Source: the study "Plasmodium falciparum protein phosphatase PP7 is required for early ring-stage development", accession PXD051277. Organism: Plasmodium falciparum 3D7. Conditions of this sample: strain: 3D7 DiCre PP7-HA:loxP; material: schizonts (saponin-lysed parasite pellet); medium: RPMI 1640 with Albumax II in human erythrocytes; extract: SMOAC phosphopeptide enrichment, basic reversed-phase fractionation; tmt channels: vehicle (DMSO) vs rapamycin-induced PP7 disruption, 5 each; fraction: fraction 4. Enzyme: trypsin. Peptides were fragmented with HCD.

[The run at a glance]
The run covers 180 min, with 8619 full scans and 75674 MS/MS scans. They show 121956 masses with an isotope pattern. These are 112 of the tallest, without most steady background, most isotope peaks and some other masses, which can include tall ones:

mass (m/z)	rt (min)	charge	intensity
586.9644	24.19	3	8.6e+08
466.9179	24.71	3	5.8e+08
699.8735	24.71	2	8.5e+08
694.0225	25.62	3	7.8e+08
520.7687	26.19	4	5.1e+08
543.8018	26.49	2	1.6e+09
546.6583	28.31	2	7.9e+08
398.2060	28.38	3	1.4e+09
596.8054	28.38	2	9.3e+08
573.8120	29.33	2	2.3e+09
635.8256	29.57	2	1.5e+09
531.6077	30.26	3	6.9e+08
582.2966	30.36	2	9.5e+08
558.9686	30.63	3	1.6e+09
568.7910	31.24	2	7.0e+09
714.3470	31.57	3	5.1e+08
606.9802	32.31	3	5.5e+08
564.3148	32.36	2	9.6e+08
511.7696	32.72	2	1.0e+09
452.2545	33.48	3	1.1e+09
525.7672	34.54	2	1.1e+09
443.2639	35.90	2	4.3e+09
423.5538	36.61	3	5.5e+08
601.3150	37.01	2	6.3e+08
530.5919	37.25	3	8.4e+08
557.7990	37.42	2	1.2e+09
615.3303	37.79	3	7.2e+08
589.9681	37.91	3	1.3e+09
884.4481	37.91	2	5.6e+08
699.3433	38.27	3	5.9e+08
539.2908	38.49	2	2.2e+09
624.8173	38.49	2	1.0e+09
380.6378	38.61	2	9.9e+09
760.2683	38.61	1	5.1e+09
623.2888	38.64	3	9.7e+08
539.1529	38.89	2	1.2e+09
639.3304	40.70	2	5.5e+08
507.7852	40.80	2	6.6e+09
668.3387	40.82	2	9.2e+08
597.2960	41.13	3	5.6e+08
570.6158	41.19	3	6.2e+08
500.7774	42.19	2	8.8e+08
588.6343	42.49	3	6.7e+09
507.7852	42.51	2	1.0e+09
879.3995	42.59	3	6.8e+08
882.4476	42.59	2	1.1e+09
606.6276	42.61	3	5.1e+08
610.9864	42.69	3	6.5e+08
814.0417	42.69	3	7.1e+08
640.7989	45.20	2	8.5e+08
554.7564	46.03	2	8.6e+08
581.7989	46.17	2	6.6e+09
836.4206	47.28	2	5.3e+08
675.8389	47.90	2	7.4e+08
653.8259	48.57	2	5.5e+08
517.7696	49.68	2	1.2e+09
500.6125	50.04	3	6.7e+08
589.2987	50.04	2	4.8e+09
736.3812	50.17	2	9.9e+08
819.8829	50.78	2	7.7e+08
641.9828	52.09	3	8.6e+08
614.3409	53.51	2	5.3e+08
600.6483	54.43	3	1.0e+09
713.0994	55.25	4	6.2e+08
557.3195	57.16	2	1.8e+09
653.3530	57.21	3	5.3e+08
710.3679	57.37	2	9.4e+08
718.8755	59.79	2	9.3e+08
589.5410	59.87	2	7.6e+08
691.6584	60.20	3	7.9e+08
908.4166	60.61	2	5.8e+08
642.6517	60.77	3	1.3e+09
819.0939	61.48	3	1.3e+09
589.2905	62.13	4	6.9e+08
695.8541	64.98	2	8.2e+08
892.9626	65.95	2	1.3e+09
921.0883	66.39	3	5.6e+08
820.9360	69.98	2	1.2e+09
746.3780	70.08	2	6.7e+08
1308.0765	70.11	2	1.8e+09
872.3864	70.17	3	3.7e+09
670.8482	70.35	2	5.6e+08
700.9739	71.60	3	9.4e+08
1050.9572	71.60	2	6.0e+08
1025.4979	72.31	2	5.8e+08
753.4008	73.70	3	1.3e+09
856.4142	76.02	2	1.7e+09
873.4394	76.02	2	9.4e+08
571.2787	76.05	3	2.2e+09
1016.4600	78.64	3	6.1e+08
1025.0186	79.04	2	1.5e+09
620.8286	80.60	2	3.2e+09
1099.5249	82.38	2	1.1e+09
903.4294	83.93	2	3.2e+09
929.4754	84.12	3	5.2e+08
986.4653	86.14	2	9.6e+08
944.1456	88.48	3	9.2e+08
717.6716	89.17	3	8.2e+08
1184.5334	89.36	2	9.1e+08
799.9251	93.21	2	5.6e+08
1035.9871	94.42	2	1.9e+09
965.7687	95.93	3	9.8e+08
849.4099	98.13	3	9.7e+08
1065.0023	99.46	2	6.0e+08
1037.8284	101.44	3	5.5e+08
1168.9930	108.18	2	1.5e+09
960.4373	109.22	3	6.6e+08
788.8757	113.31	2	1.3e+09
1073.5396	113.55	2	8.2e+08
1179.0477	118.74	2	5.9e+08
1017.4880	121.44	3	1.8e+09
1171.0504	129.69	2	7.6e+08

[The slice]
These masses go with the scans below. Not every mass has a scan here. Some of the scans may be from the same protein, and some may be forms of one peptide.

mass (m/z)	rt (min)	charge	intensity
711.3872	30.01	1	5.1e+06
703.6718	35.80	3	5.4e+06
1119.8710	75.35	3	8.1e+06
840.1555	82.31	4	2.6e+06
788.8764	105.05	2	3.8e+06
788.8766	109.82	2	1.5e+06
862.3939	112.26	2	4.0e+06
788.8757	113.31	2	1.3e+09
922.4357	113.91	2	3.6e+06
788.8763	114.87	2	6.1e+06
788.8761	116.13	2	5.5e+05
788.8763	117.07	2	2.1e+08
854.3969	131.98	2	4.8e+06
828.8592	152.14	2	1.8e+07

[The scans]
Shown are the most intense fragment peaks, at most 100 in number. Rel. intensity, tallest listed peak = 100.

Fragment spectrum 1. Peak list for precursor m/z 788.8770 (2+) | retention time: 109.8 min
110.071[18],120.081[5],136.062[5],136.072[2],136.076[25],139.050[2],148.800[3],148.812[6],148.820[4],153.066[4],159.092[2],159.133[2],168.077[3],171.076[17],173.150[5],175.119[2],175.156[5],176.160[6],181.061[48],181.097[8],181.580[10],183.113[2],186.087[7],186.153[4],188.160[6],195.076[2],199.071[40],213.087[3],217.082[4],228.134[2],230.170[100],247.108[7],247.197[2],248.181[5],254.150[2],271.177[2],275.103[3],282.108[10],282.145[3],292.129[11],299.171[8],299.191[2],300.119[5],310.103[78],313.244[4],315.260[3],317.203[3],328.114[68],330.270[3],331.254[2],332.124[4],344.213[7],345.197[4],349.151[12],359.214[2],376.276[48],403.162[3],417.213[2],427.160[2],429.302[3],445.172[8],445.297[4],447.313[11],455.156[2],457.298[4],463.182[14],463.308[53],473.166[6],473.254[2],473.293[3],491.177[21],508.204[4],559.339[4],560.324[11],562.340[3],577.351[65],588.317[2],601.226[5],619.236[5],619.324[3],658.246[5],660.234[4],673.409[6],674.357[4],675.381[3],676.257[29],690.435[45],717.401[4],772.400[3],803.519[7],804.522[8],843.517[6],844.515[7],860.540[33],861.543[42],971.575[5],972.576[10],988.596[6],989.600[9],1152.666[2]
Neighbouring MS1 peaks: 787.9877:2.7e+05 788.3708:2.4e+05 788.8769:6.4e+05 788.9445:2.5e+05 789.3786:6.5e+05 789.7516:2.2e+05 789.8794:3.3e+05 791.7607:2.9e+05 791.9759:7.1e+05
Assignments: y1 at 376.276, y2 at 463.308, y3 at 577.351, y4 at 690.435, y5 at 803.519, y6 at 860.540, y7 at 988.596, y2-18 at 445.297, y3-18 at 559.339, y3-17 at 560.324, y4-17 at 673.409, y6-17 at 843.517, y7-17 at 971.575, b2-98 at 199.071, b3-98 at 328.114, b4-98 at 491.177, b5-98 at 619.236, b6-98 at 676.257, internal QG at 186.087, internal LN at 228.134, internal YQ at 292.129, internal QGL at 299.171, internal YQG at 349.151, Y immonium at 136.076, cleaved tag at 230.170
Possible identities:
* [+42.0106]-SS[+79.9663]EYQGLLNSK[+229.1629] | 65%
* [+42.0106]-S[+79.9663]SEYQGLLNSK[+229.1629] | 30%
Source protein: COPI associated protein (PF3D7_1409400, Q8IM01)

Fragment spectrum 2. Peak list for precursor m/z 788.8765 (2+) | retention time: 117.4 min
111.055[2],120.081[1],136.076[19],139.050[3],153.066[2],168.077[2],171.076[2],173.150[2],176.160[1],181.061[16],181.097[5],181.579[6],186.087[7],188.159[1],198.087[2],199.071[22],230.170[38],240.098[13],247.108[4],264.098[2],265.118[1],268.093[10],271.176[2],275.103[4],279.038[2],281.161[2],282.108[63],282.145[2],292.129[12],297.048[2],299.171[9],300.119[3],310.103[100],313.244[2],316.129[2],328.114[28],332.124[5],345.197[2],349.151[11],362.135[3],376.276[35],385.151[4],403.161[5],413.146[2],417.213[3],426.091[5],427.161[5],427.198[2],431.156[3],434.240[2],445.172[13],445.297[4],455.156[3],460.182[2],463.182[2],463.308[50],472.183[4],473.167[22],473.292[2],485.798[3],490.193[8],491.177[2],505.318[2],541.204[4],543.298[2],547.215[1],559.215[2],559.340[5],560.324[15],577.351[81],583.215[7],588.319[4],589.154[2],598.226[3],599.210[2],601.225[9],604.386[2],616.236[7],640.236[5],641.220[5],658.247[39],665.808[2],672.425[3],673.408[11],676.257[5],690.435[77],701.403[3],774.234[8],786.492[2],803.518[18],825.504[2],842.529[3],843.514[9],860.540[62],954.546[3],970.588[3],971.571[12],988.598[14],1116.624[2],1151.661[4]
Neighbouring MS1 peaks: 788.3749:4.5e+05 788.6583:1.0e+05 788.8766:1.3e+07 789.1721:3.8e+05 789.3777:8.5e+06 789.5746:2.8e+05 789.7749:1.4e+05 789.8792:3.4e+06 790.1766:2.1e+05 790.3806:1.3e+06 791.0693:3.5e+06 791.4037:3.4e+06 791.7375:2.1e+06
Assignments: y1 at 376.276, y2 at 463.308, y3 at 577.351, y4 at 690.435, y5 at 803.518, y6 at 860.540, y7 at 988.598, y8 at 1151.661, b2 at 297.048, b3 at 426.091, b4 at 589.154, b6 at 774.234, y2-18 at 445.297, y3-18 at 559.340, y3-17 at 560.324, y4-18 at 672.425, y4-17 at 673.408, y5-17 at 786.492, y6-18 at 842.529, y6-17 at 843.514, y7-18 at 970.588, y7-17 at 971.571, y7-18^2 at 485.798, b2-98 at 199.071, b2-18 at 279.038, b3-98 at 328.114, b4-98 at 491.177, b6-98 at 676.257, internal QG at 186.087, internal YQ at 292.129, internal QGL at 299.171, internal YQG at 349.151, Y immonium at 136.076, cleaved tag at 230.170
Possible identities:
* [+42.0106]-SS[+79.9663]EYQGLLNSK[+229.1629] | 80%
* [+42.0106]-S[+79.9663]SEYQGLLNSK[+229.1629] | 15%
Source protein: COPI associated protein (PF3D7_1409400, Q8IM01)

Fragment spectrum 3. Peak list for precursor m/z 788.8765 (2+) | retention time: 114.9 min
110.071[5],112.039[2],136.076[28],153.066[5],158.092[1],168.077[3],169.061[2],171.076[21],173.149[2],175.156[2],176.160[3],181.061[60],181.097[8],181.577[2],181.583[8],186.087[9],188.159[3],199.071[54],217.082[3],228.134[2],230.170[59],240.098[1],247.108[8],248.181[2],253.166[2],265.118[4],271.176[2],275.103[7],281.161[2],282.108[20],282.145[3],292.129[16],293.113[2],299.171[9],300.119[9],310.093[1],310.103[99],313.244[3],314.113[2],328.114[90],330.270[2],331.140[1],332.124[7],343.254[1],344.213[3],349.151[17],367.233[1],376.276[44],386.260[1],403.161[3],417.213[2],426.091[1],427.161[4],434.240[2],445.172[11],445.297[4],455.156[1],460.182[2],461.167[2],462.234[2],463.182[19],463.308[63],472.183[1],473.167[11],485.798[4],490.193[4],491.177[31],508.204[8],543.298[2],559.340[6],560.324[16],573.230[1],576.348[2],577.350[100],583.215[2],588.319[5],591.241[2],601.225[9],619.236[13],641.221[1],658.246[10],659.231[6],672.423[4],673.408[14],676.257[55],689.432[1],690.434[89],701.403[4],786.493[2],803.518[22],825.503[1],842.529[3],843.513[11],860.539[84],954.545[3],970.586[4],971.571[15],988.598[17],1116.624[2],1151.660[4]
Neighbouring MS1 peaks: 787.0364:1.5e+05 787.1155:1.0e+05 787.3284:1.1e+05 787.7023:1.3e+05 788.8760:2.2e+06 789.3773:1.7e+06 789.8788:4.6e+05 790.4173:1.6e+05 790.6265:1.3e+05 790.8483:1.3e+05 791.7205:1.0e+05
Assignments: y1 at 376.276, y2 at 463.308, y3 at 577.350, y4 at 690.434, y5 at 803.518, y6 at 860.539, y7 at 988.598, y8 at 1151.660, b3 at 426.091, y2-18 at 445.297, y3-18 at 559.340, y3-17 at 560.324, y4-18 at 672.423, y4-17 at 673.408, y5-17 at 786.493, y6-18 at 842.529, y6-17 at 843.513, y7-18 at 970.586, y7-17 at 971.571, y7-18^2 at 485.798, b2-98 at 199.071, b3-98 at 328.114, b4-98 at 491.177, b5-98 at 619.236, b6-98 at 676.257, internal QG-28 at 158.092, internal QG at 186.087, internal LN at 228.134, internal EY-28 at 265.118, internal EY-18 at 275.103, internal YQ at 292.129, internal EY at 293.113, internal QGL at 299.171, internal YQG at 349.151, internal YQGL at 462.234, Y immonium at 136.076, cleaved tag at 230.170
Possible identities:
* [+42.0106]-SS[+79.9663]EYQGLLNSK[+229.1629] | 60%
* [+42.0106]-S[+79.9663]SEYQGLLNSK[+229.1629] | 40%
Source protein: COPI associated protein (PF3D7_1409400, Q8IM01)

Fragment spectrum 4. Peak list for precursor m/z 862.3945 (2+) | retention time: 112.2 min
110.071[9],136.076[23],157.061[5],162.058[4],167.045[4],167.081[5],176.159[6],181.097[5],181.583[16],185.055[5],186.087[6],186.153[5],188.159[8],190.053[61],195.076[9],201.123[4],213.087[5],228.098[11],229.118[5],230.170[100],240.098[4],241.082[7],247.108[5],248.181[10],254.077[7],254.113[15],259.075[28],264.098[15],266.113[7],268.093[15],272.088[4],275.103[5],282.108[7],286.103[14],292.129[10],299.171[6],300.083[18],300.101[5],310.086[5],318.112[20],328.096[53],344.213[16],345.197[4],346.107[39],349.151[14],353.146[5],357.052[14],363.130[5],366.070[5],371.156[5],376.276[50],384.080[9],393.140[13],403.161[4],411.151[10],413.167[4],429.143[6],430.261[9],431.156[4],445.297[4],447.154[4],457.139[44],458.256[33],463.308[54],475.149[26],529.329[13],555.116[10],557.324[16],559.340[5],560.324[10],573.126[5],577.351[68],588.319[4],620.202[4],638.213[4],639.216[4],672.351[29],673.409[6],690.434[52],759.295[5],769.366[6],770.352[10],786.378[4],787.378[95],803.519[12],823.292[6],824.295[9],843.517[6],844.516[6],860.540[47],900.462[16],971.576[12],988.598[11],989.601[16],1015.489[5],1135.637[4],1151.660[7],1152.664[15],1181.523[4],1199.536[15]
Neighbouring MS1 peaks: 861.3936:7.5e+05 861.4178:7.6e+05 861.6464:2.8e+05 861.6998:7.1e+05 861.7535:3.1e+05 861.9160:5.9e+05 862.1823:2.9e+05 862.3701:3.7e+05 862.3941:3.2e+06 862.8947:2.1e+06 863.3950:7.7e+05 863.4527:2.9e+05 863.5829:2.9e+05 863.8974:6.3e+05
Assignments: y1 at 376.276, y2 at 463.308, y3 at 577.351, y4 at 690.434, y5 at 803.519, y6 at 860.540, y7 at 988.598, y8 at 1151.660, b1 at 190.053, b2 at 357.052, b4 at 573.126, y2-18 at 445.297, y3-18 at 559.340, y3-17 at 560.324, y4-17 at 673.409, y6-17 at 843.517, y7-17 at 971.576, b2-98 at 259.075, b3-98 at 346.107, b4-98 at 475.149, b4-18 at 555.116, b5-98 at 638.213, b7-98 at 823.292, a1 at 162.058, internal QGL at 299.171, internal YQG at 349.151, internal S[+79.9663]SE-18 at 366.070, internal S[+79.9663]SE at 384.080, Y immonium at 136.076, cleaved tag at 230.170
Possible identities:
* [+42.0106]-M[+15.9949]S[+79.9663]SEYQGLLNSK[+229.1629] | 98%
Source protein: COPI associated protein (PF3D7_1409400, Q8IM01)

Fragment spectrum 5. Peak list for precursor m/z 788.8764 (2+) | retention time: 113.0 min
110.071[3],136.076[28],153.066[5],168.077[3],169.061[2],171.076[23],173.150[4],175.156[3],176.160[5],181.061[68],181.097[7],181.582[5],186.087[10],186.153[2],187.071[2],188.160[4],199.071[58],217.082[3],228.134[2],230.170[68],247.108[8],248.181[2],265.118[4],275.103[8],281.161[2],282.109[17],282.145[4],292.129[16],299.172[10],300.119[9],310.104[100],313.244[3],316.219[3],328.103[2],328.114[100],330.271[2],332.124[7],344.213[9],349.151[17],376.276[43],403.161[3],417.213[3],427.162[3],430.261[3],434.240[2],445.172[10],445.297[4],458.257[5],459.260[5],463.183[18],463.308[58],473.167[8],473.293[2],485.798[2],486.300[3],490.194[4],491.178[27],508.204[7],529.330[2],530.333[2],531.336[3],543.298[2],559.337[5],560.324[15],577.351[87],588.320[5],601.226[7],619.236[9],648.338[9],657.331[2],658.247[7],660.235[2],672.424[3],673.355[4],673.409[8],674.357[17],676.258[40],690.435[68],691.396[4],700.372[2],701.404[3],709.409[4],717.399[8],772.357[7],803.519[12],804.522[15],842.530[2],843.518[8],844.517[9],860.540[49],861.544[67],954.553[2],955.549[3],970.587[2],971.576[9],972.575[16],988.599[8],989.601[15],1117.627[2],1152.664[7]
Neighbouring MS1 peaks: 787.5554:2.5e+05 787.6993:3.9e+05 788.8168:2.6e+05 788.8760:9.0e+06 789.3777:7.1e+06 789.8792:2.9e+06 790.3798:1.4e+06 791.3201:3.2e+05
Against scan 4, the neutral mass is about 147.04 Da lighter. The peaks in common include that scan's y1, y2, y3, y4, y5, y6 and y7.
Assignments: y1 at 376.276, y2 at 463.308, y3 at 577.351, y4 at 690.435, y5 at 803.519, y6 at 860.540, y7 at 988.599, y2-18 at 445.297, y3-18 at 559.337, y3-17 at 560.324, y4-18 at 672.424, y4-17 at 673.409, y6-18 at 842.530, y6-17 at 843.518, y7-18 at 970.587, y7-17 at 971.576, y7-18^2 at 485.798, b2-98 at 199.071, b3-98 at 328.114, b4-98 at 491.178, b5-98 at 619.236, b6-98 at 676.258, internal QG at 186.087, internal LN at 228.134, internal YQ at 292.129, internal QGL at 299.172, internal YQG at 349.151, Y immonium at 136.076, cleaved tag at 230.170
Possible identities:
* [+42.0106]-SS[+79.9663]EYQGLLNSK[+229.1629] | 80%
* [+42.0106]-S[+79.9663]SEYQGLLNSK[+229.1629] | 15%
Source protein: COPI associated protein (PF3D7_1409400, Q8IM01)

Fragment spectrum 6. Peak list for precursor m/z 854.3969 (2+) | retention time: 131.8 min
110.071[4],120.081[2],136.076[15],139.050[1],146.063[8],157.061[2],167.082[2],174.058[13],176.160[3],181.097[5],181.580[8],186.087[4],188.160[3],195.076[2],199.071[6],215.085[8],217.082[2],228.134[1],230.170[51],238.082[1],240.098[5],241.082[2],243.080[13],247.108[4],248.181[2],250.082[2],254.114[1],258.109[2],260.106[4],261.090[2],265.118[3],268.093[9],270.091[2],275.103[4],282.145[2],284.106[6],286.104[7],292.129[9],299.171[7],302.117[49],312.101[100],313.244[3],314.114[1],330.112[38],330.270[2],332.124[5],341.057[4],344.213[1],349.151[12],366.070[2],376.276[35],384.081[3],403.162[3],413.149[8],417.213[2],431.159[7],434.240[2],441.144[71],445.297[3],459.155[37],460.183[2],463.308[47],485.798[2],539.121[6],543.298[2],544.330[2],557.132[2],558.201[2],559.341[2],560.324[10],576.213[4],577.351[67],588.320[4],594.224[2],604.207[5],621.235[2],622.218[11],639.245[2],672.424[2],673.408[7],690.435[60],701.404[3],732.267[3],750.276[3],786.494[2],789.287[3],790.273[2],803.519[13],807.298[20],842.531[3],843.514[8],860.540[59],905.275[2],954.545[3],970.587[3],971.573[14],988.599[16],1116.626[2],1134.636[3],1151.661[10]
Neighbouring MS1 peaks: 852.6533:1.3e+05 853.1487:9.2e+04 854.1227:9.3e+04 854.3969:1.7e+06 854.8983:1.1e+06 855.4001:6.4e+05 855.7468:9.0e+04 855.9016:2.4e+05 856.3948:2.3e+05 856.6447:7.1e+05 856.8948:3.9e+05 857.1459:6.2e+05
Relative to scan 4, the neutral mass is about 16.00 Da lighter. Shared peaks include that scan's y1, y2, y3, y4, y5, y6, y7 and y8. Shifted by that mass: scan 4's b1 to 174.058, b2 to 341.057, b4 to 557.132.
Assignments: y1 at 376.276, y2 at 463.308, y3 at 577.351, y4 at 690.435, y5 at 803.519, y6 at 860.540, y7 at 988.599, y8 at 1151.661, b1 at 174.058, b2 at 341.057, b4 at 557.132, b7 at 905.275, y2-18 at 445.297, y3-18 at 559.341, y3-17 at 560.324, y4-18 at 672.424, y4-17 at 673.408, y5-17 at 786.494, y6-18 at 842.531, y6-17 at 843.514, y7-18 at 970.587, y7-17 at 971.573, y7-18^2 at 485.798, y8-17 at 1134.636, b2-98 at 243.080, b3-98 at 330.112, b4-98 at 459.155, b4-18 at 539.121, b5-98 at 622.218, b6-98 at 750.276, b7-98 at 807.298, a1 at 146.063, internal QG at 186.087, internal SE-18 at 199.071, internal SE at 217.082, internal LN at 228.134, internal YQ at 292.129, internal QGL at 299.171, internal YQG at 349.151, internal S[+79.9663]SE-18 at 366.070, internal S[+79.9663]SE at 384.081, Y immonium at 136.076, cleaved tag at 230.170
Possible identities:
* [+42.0106]-MS[+79.9663]SEYQGLLNSK[+229.1629] | 75%
* [+42.0106]-MSS[+79.9663]EYQGLLNSK[+229.1629] | 20%
Source protein: COPI associated protein (PF3D7_1409400, Q8IM01)

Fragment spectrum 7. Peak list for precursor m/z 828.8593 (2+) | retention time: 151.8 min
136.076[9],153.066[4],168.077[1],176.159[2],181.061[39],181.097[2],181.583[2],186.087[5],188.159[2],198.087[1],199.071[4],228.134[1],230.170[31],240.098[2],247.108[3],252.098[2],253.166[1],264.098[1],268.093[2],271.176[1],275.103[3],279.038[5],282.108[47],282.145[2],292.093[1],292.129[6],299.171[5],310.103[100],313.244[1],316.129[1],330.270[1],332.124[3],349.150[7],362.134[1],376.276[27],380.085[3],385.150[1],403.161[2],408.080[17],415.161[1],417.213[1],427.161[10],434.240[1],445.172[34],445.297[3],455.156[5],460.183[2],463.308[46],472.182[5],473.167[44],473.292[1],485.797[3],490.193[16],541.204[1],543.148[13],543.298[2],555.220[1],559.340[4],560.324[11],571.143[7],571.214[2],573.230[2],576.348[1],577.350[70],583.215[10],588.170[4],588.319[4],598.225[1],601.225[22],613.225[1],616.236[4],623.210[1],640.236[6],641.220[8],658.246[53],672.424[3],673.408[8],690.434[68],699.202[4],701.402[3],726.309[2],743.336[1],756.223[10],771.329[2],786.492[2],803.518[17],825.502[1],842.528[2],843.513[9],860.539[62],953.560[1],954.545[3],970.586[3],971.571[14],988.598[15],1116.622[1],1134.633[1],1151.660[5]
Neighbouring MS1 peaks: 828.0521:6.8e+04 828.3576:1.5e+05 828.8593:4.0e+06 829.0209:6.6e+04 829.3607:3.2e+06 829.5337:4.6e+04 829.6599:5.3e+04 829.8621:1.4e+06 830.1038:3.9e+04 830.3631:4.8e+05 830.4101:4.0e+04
Relative to scan 4, this peptide measures about 67.07 Da lighter. The peaks in common include scan 4's y1, y2, y3, y4, y5, y6, y7 and y8.
Assignments: y1 at 376.276, y2 at 463.308, y3 at 577.350, y4 at 690.434, y5 at 803.518, y6 at 860.539, y7 at 988.598, y8 at 1151.660, y2-18 at 445.297, y3-18 at 559.340, y3-17 at 560.324, y4-18 at 672.424, y4-17 at 673.408, y5-17 at 786.492, y6-18 at 842.528, y6-17 at 843.513, y7-18 at 970.586, y7-17 at 971.571, y7-18^2 at 485.797, y8-17 at 1134.633, b2-98 at 279.038, b3-98 at 408.080, b4-98 at 571.143, b5-98 at 699.202, b6-98 at 756.223, internal QG at 186.087, internal LN at 228.134, internal YQ at 292.129, internal QGL at 299.171, internal YQG at 349.150, internal S[+79.9663]EYQ at 588.170, Y immonium at 136.076, cleaved tag at 230.170
Possible identities:
* [+42.0106]-S[+79.9663]S[+79.9663]EYQGLLNSK[+229.1629] | 99%
Source protein: COPI associated protein (PF3D7_1409400, Q8IM01)

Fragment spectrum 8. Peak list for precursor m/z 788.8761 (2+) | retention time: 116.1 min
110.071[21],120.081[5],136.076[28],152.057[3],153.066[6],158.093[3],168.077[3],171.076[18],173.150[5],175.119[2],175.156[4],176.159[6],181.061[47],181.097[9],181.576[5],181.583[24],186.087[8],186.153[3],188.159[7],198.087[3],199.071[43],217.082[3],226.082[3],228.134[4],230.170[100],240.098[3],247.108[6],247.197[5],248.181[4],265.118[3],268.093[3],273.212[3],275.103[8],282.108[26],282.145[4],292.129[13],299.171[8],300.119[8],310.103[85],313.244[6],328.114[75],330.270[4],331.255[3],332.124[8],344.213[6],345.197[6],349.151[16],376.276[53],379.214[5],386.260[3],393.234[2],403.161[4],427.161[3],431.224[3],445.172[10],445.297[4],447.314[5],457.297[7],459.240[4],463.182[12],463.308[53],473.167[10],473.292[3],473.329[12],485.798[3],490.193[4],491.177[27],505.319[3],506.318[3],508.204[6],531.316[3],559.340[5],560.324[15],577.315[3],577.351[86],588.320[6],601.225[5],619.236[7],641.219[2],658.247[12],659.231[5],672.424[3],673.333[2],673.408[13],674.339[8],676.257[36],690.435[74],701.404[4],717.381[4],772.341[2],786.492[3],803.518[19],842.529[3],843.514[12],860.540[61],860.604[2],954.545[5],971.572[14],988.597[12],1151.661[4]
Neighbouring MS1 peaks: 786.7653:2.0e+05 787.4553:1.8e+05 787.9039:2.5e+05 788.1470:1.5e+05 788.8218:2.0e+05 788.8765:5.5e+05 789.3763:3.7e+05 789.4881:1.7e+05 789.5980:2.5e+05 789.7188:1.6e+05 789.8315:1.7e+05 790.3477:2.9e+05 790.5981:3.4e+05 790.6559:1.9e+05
Against scan 7, this peptide measures about 79.97 Da lighter. Shared peaks include that scan's y1, y2, y3, y4, y5, y6, y7 and y8.
Assignments: y1 at 376.276, y2 at 463.308, y3 at 577.351, y4 at 690.435, y5 at 803.518, y6 at 860.540, y7 at 988.597, y8 at 1151.661, y2-18 at 445.297, y3-18 at 559.340, y3-17 at 560.324, y4-18 at 672.424, y4-17 at 673.408, y5-17 at 786.492, y6-18 at 842.529, y6-17 at 843.514, y7-17 at 971.572, y7-18^2 at 485.798, b2-98 at 199.071, b3-98 at 328.114, b4-98 at 491.177, b5-98 at 619.236, b6-98 at 676.257, internal QG-28 at 158.093, internal QG at 186.087, internal LN at 228.134, internal YQ at 292.129, internal QGL at 299.171, internal YQG at 349.151, Y immonium at 136.076, cleaved tag at 230.170
Possible identities:
* [+42.0106]-SS[+79.9663]EYQGLLNSK[+229.1629] | 70%
* [+42.0106]-S[+79.9663]SEYQGLLNSK[+229.1629] | 25%
Source protein: COPI associated protein (PF3D7_1409400, Q8IM01)

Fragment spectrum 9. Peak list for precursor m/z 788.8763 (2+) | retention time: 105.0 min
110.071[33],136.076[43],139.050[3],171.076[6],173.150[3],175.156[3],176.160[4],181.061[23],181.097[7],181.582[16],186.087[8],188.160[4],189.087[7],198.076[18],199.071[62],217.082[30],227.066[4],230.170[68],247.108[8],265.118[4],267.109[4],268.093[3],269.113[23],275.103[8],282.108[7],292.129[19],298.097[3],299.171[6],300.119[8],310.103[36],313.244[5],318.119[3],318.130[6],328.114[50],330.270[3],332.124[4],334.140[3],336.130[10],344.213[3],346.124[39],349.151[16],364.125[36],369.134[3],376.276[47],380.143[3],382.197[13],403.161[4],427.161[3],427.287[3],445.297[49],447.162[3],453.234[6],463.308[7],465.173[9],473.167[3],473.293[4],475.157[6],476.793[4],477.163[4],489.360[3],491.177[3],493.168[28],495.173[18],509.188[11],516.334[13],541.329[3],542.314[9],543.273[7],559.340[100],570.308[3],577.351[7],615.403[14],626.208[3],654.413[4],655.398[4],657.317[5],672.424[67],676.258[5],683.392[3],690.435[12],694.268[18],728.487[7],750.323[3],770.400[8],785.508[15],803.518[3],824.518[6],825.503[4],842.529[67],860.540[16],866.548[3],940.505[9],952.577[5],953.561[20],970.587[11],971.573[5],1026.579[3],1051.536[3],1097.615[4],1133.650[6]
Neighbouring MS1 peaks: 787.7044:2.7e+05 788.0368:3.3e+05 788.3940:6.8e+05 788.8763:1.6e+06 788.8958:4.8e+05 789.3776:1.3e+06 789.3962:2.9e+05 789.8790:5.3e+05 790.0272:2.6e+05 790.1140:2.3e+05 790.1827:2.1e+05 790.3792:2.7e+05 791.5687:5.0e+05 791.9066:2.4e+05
Assignments: y1 at 376.276, y2 at 543.273, y3 at 657.317, y4 at 770.400, y6 at 940.505, b2 at 217.082, b3 at 346.124, b4 at 509.188, b6 at 694.268, y2-98 at 445.297, y3-98 at 559.340, y4-98 at 672.424, y5-98 at 785.508, y6-98 at 842.529, y7-98 at 970.587, y7-17 at 1051.536, y8-98 at 1133.650, b2-18 at 199.071, b3-18 at 328.114, b4-18 at 491.177, b6-18 at 676.258, a2 at 189.087, a3 at 318.130, internal QG at 186.087, internal YQ at 292.129, internal QGL at 299.171, internal YQG at 349.151, internal SEY at 380.143, Y immonium at 136.076, cleaved tag at 230.170
Possible identities:
* [+42.0106]-SSEYQGLLNS[+79.9663]K[+229.1629] | 99%
Source protein: COPI associated protein (PF3D7_1409400, Q8IM01)

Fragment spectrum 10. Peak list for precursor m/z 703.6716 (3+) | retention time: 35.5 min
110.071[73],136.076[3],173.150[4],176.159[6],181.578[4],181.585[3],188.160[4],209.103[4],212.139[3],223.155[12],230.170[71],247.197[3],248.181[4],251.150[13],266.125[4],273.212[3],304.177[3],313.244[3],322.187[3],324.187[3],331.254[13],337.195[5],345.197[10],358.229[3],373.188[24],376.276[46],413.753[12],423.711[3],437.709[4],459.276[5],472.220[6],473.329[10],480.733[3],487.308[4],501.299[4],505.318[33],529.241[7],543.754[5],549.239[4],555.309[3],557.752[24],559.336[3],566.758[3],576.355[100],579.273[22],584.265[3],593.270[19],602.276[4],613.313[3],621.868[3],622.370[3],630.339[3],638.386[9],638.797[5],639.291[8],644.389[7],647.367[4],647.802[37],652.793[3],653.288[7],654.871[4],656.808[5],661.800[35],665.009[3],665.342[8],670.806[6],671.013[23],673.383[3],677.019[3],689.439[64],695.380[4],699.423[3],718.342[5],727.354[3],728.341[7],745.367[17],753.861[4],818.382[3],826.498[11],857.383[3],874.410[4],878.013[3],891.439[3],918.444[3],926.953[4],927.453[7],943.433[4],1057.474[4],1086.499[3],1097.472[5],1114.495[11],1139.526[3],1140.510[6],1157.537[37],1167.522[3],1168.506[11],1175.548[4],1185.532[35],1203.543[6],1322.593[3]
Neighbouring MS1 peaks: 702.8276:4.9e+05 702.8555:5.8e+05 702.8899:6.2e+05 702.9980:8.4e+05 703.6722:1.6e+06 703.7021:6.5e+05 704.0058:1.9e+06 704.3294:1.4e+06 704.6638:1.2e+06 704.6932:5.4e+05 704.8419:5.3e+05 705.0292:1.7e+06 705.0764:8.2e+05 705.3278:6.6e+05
Assignments: y1 at 376.276, y2 at 505.318, y3 at 576.355, y4 at 689.439, y5 at 826.498, y5^2 at 413.753, b1 at 345.197, b2 at 501.299, b2^2 at 251.150, b3 at 630.339, b4 at 745.367, b4^2 at 373.188, b5 at 874.410, b5^2 at 437.709, y2-18 at 487.308, b3-17 at 613.313, b4-18 at 727.354, b4-17 at 728.341, b5-17 at 857.383, b6-98 at 943.433, b6-98^2 at 472.220, b7-98 at 1057.474, b7-98^2 at 529.241, b8-98 at 1114.495, b8-98^2 at 557.752, b9-98 at 1185.532, b9-98^2 at 593.270, b10-98 at 1322.593, b10-98^2 at 661.800, b11-98^2 at 718.342, b12-98^2 at 753.861, b13-98^2 at 818.382, precursor-98^3 at 671.013, internal AH at 209.103, internal GAH at 266.125, internal AHL at 322.187, H immonium at 110.071, cleaved tag at 230.170
Possible identities:
* [+229.1629]-DREDES[+79.9663]NGAHLAEK[+229.1629] | 99%
Source protein: COPI associated protein (PF3D7_1409400, Q8IM01)

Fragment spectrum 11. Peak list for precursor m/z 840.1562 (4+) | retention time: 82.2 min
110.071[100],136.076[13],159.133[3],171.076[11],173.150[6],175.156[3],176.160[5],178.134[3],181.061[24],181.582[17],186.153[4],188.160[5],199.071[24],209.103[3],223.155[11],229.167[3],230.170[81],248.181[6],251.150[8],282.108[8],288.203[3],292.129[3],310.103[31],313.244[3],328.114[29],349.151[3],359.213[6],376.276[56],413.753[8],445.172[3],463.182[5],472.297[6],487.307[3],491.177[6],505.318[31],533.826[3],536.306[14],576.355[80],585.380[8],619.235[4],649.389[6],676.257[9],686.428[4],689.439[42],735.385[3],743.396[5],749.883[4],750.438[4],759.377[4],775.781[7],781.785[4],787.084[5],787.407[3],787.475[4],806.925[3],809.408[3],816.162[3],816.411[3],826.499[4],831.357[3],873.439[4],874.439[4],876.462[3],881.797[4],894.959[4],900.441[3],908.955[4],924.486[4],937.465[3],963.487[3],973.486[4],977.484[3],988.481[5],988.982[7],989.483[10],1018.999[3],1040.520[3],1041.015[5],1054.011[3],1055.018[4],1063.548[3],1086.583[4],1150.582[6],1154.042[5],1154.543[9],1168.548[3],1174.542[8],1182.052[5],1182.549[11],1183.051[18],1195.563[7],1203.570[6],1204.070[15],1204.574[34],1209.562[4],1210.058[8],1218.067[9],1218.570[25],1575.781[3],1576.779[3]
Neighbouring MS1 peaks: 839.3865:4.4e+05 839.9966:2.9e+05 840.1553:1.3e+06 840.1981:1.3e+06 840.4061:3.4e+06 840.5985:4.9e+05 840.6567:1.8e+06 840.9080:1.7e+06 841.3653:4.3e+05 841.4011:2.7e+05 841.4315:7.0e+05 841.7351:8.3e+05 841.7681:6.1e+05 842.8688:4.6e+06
Relative to scan 10, this peptide measures about 1248.60 Da heavier. Shared peaks include scan 10's y1, y2, y3, y4, y5 and y5^2.
Assignments: y1 at 376.276, y2 at 505.318, y3 at 576.355, y4 at 689.439, y5 at 826.499, y5^2 at 413.753, y14^2 at 900.441, y2-18 at 487.307, b2-98 at 199.071, b3-98 at 328.114, b4-98 at 491.177, b5-98 at 619.235, b6-98 at 676.257, b12-98 at 1575.781, b15-98^2 at 988.481, b19-98^2 at 1182.052, internal AH at 209.103, internal HL-28 at 223.155, internal HL at 251.150, internal YQ at 292.129, internal YQG at 349.151, H immonium at 110.071, Y immonium at 136.076, cleaved tag at 230.170, b15-98^2+i at 988.982, b15-98^2+2i at 989.483, b19-98^2+i at 1182.549, b19-98^2+2i at 1183.051, b12-98+i at 1576.779
Possible identities:
* [+42.0106]-SS[+79.9663]EYQGLLNSK[+229.1629]DREDESNGAHLAEK[+229.1629] | 55%
* [+42.0106]-S[+79.9663]SEYQGLLNSK[+229.1629]DREDESNGAHLAEK[+229.1629] | 45%
Source protein: COPI associated protein (PF3D7_1409400, Q8IM01)

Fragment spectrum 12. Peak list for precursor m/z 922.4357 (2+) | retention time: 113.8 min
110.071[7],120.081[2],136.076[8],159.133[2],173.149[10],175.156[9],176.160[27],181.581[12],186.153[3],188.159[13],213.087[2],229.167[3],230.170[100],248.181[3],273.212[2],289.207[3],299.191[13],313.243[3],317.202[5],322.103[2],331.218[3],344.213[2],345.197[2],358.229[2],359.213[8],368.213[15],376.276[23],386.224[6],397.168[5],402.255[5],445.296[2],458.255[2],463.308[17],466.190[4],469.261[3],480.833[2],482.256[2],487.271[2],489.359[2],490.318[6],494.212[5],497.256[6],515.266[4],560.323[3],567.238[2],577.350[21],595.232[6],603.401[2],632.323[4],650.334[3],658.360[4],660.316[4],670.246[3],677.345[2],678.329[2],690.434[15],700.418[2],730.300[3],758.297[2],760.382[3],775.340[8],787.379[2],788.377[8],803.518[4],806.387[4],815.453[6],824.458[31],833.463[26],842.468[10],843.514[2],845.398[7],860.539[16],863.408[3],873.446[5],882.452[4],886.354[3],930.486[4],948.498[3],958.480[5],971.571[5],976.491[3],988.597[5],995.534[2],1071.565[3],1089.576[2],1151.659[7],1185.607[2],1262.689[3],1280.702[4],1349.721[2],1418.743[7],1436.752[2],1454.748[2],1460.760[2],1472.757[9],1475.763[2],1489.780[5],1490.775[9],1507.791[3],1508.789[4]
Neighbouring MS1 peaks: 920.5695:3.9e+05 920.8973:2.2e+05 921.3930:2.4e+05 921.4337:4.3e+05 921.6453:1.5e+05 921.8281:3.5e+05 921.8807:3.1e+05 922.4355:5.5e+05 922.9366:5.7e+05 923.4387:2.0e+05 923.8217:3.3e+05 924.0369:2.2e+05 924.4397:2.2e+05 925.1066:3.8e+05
Against scan 7, this peptide measures about 187.15 Da heavier. The peaks in common include that scan's y1, y2, y3, y4, y5, y6, y7 and y8.
Assignments: y1 at 376.276, y2 at 463.308, y3 at 577.350, y4 at 690.434, y5 at 803.518, y6 at 860.539, y7 at 988.597, y8 at 1151.659, y9 at 1280.702, b1 at 397.168, y2-18 at 445.296, y3-17 at 560.323, y6-17 at 843.514, y7-17 at 971.571, y9-18 at 1262.689, y10-98 at 1349.721, b2-98 at 466.190, b3-98 at 595.232, b4-98 at 758.297, b5-98 at 886.354, precursor-98^2 at 873.446, Y immonium at 136.076, cleaved tag at 230.170
Possible identities:
* [+229.1629]-S[+79.9663]S[+79.9663]EYQGLLNSK[+229.1629] | 98%
Source protein: COPI associated protein (PF3D7_1409400, Q8IM01)

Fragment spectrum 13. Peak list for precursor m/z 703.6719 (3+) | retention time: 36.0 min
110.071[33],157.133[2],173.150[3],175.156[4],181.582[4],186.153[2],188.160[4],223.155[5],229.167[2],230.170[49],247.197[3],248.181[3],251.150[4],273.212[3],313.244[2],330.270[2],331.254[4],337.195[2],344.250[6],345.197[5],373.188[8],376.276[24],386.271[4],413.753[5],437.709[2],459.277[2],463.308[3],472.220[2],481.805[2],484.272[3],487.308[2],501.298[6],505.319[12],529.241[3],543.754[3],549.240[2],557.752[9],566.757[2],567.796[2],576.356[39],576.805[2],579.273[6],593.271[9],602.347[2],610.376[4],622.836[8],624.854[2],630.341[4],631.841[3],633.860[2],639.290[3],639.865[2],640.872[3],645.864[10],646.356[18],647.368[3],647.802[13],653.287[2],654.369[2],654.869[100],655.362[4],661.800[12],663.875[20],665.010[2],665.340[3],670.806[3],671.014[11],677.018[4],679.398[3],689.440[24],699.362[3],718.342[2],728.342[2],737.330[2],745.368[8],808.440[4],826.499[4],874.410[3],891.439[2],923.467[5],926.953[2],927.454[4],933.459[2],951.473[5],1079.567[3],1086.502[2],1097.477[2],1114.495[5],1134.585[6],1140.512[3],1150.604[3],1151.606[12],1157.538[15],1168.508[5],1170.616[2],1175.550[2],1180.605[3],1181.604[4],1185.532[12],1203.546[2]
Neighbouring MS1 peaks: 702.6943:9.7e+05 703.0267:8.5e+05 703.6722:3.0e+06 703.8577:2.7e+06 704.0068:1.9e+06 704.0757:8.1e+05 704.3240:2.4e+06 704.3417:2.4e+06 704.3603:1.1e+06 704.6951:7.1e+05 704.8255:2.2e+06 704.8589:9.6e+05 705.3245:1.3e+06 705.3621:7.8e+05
The same precursor as scan 10. The peaks in common include that scan's b5, b5^2, y1, y2, y3, y4, y5 and y5^2.
Assignments: y1 at 376.276, y2 at 505.319, y3 at 576.356, y4 at 689.440, y5 at 826.499, y5^2 at 413.753, b1 at 345.197, b2 at 501.298, b2^2 at 251.150, b3 at 630.341, b4 at 745.368, b4^2 at 373.188, b5 at 874.410, b5^2 at 437.709, y2-18 at 487.308, b2-17 at 484.272, b4-17 at 728.342, b6-98^2 at 472.220, b7-98^2 at 529.241, b8-98 at 1114.495, b8-98^2 at 557.752, b9-98 at 1185.532, b9-98^2 at 593.271, b10-98^2 at 661.800, b11-98^2 at 718.342, a3 at 602.347, precursor-98^3 at 671.014, H immonium at 110.071, cleaved tag at 230.170
Possible identities:
* [+229.1629]-DREDES[+79.9663]NGAHLAEK[+229.1629] | 99%
Source protein: COPI associated protein (PF3D7_1409400, Q8IM01)

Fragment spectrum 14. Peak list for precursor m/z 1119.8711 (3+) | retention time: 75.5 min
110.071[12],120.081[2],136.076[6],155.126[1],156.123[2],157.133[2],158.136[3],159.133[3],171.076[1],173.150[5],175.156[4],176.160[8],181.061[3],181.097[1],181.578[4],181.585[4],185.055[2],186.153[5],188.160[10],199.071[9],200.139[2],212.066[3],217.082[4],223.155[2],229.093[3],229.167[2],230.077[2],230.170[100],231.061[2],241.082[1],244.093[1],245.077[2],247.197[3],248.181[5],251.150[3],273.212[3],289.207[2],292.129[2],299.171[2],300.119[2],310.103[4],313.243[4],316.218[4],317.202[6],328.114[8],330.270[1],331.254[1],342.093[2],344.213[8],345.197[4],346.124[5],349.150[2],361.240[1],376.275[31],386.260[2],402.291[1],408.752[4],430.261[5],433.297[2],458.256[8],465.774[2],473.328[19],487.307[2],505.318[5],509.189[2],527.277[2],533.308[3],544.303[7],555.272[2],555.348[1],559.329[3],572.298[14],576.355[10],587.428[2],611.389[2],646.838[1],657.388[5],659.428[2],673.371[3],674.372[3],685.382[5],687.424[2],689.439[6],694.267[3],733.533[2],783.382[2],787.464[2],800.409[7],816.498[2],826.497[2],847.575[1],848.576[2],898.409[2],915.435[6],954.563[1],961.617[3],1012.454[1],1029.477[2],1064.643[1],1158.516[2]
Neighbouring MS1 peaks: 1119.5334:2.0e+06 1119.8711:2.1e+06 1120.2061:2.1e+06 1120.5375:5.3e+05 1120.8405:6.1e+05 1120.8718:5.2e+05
Against scan 9, this peptide measures about 1780.85 Da heavier. Shared peaks include that scan's b2, b3, b4, b6 and y1.
Assignments: y1 at 376.275, y2 at 505.318, y3 at 576.355, y4 at 689.439, y5 at 826.497, y7 at 954.563, b2 at 217.082, b3 at 346.124, b4 at 509.189, b6 at 694.267, b13^2 at 915.435, y2-18 at 487.307, y3-17 at 559.329, b2-18 at 199.071, b3-18 at 328.114, internal QGL at 299.171, internal YQG at 349.150, H immonium at 110.071, Y immonium at 136.076, cleaved tag at 230.170
Possible identities:
* [+42.0106]-SSEYQGLLNS[+79.9663]K[+229.1629]DREDESNGAHLAEK[+229.1629] | 60%
* [+42.0106]-SSEYQGLLNSK[+229.1629]DREDES[+79.9663]NGAHLAEK[+229.1629] | 30%
Source protein: COPI associated protein (PF3D7_1409400, Q8IM01)
Likely co-fragmented peptide: [+229.1629]-NNNIDDNEEDGTTDEDDLFNNK[+229.1629]K[+229.1629] (3+), giving b2 at 458.256, b3 at 572.298, b4 at 685.382, y2 at 733.533, b5 at 800.409, y3 at 847.575, y4 at 961.617, b7 at 1029.477, b8 at 1158.516

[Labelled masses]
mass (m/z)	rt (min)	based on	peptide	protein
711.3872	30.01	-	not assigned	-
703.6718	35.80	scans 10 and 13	[+229.1629]-DREDES[+79.9663]NGAHLAEK[+229.1629]	COPI associated protein (Q8IM01)
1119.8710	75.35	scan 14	[+42.0106]-SSEYQGLLNS[+79.9663]K[+229.1629]DREDESNGAHLAEK[+229.1629] (site uncertain)	COPI associated protein (Q8IM01)
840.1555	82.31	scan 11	[+42.0106]-SS[+79.9663]EYQGLLNSK[+229.1629]DREDESNGAHLAEK[+229.1629] (site uncertain)	COPI associated protein (Q8IM01)
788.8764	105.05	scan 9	[+42.0106]-SSEYQGLLNS[+79.9663]K[+229.1629]	COPI associated protein (Q8IM01)
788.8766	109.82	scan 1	[+42.0106]-SS[+79.9663]EYQGLLNSK[+229.1629] (site uncertain)	COPI associated protein (Q8IM01)
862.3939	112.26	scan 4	[+42.0106]-M[+15.9949]S[+79.9663]SEYQGLLNSK[+229.1629]	COPI associated protein (Q8IM01)
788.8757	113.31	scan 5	[+42.0106]-SS[+79.9663]EYQGLLNSK[+229.1629] (site uncertain)	COPI associated protein (Q8IM01)
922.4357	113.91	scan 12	[+229.1629]-S[+79.9663]S[+79.9663]EYQGLLNSK[+229.1629]	COPI associated protein (Q8IM01)
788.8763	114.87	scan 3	[+42.0106]-SS[+79.9663]EYQGLLNSK[+229.1629] (site uncertain)	COPI associated protein (Q8IM01)
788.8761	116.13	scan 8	[+42.0106]-SS[+79.9663]EYQGLLNSK[+229.1629] (site uncertain)	COPI associated protein (Q8IM01)
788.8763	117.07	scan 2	[+42.0106]-SS[+79.9663]EYQGLLNSK[+229.1629] (site uncertain)	COPI associated protein (Q8IM01)
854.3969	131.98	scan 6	[+42.0106]-MS[+79.9663]SEYQGLLNSK[+229.1629] (site uncertain)	COPI associated protein (Q8IM01)
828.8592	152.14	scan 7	[+42.0106]-S[+79.9663]S[+79.9663]EYQGLLNSK[+229.1629]	COPI associated protein (Q8IM01)

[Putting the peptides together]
- Scans 1, 2, 3, 4, 5, 6, 7, 8, 9, 10, 11, 12, 13 and 14: 4 peptides of COPI associated protein (PF3D7_1409400, Q8IM01). These scans cover residues 1-26 of its 262 residues.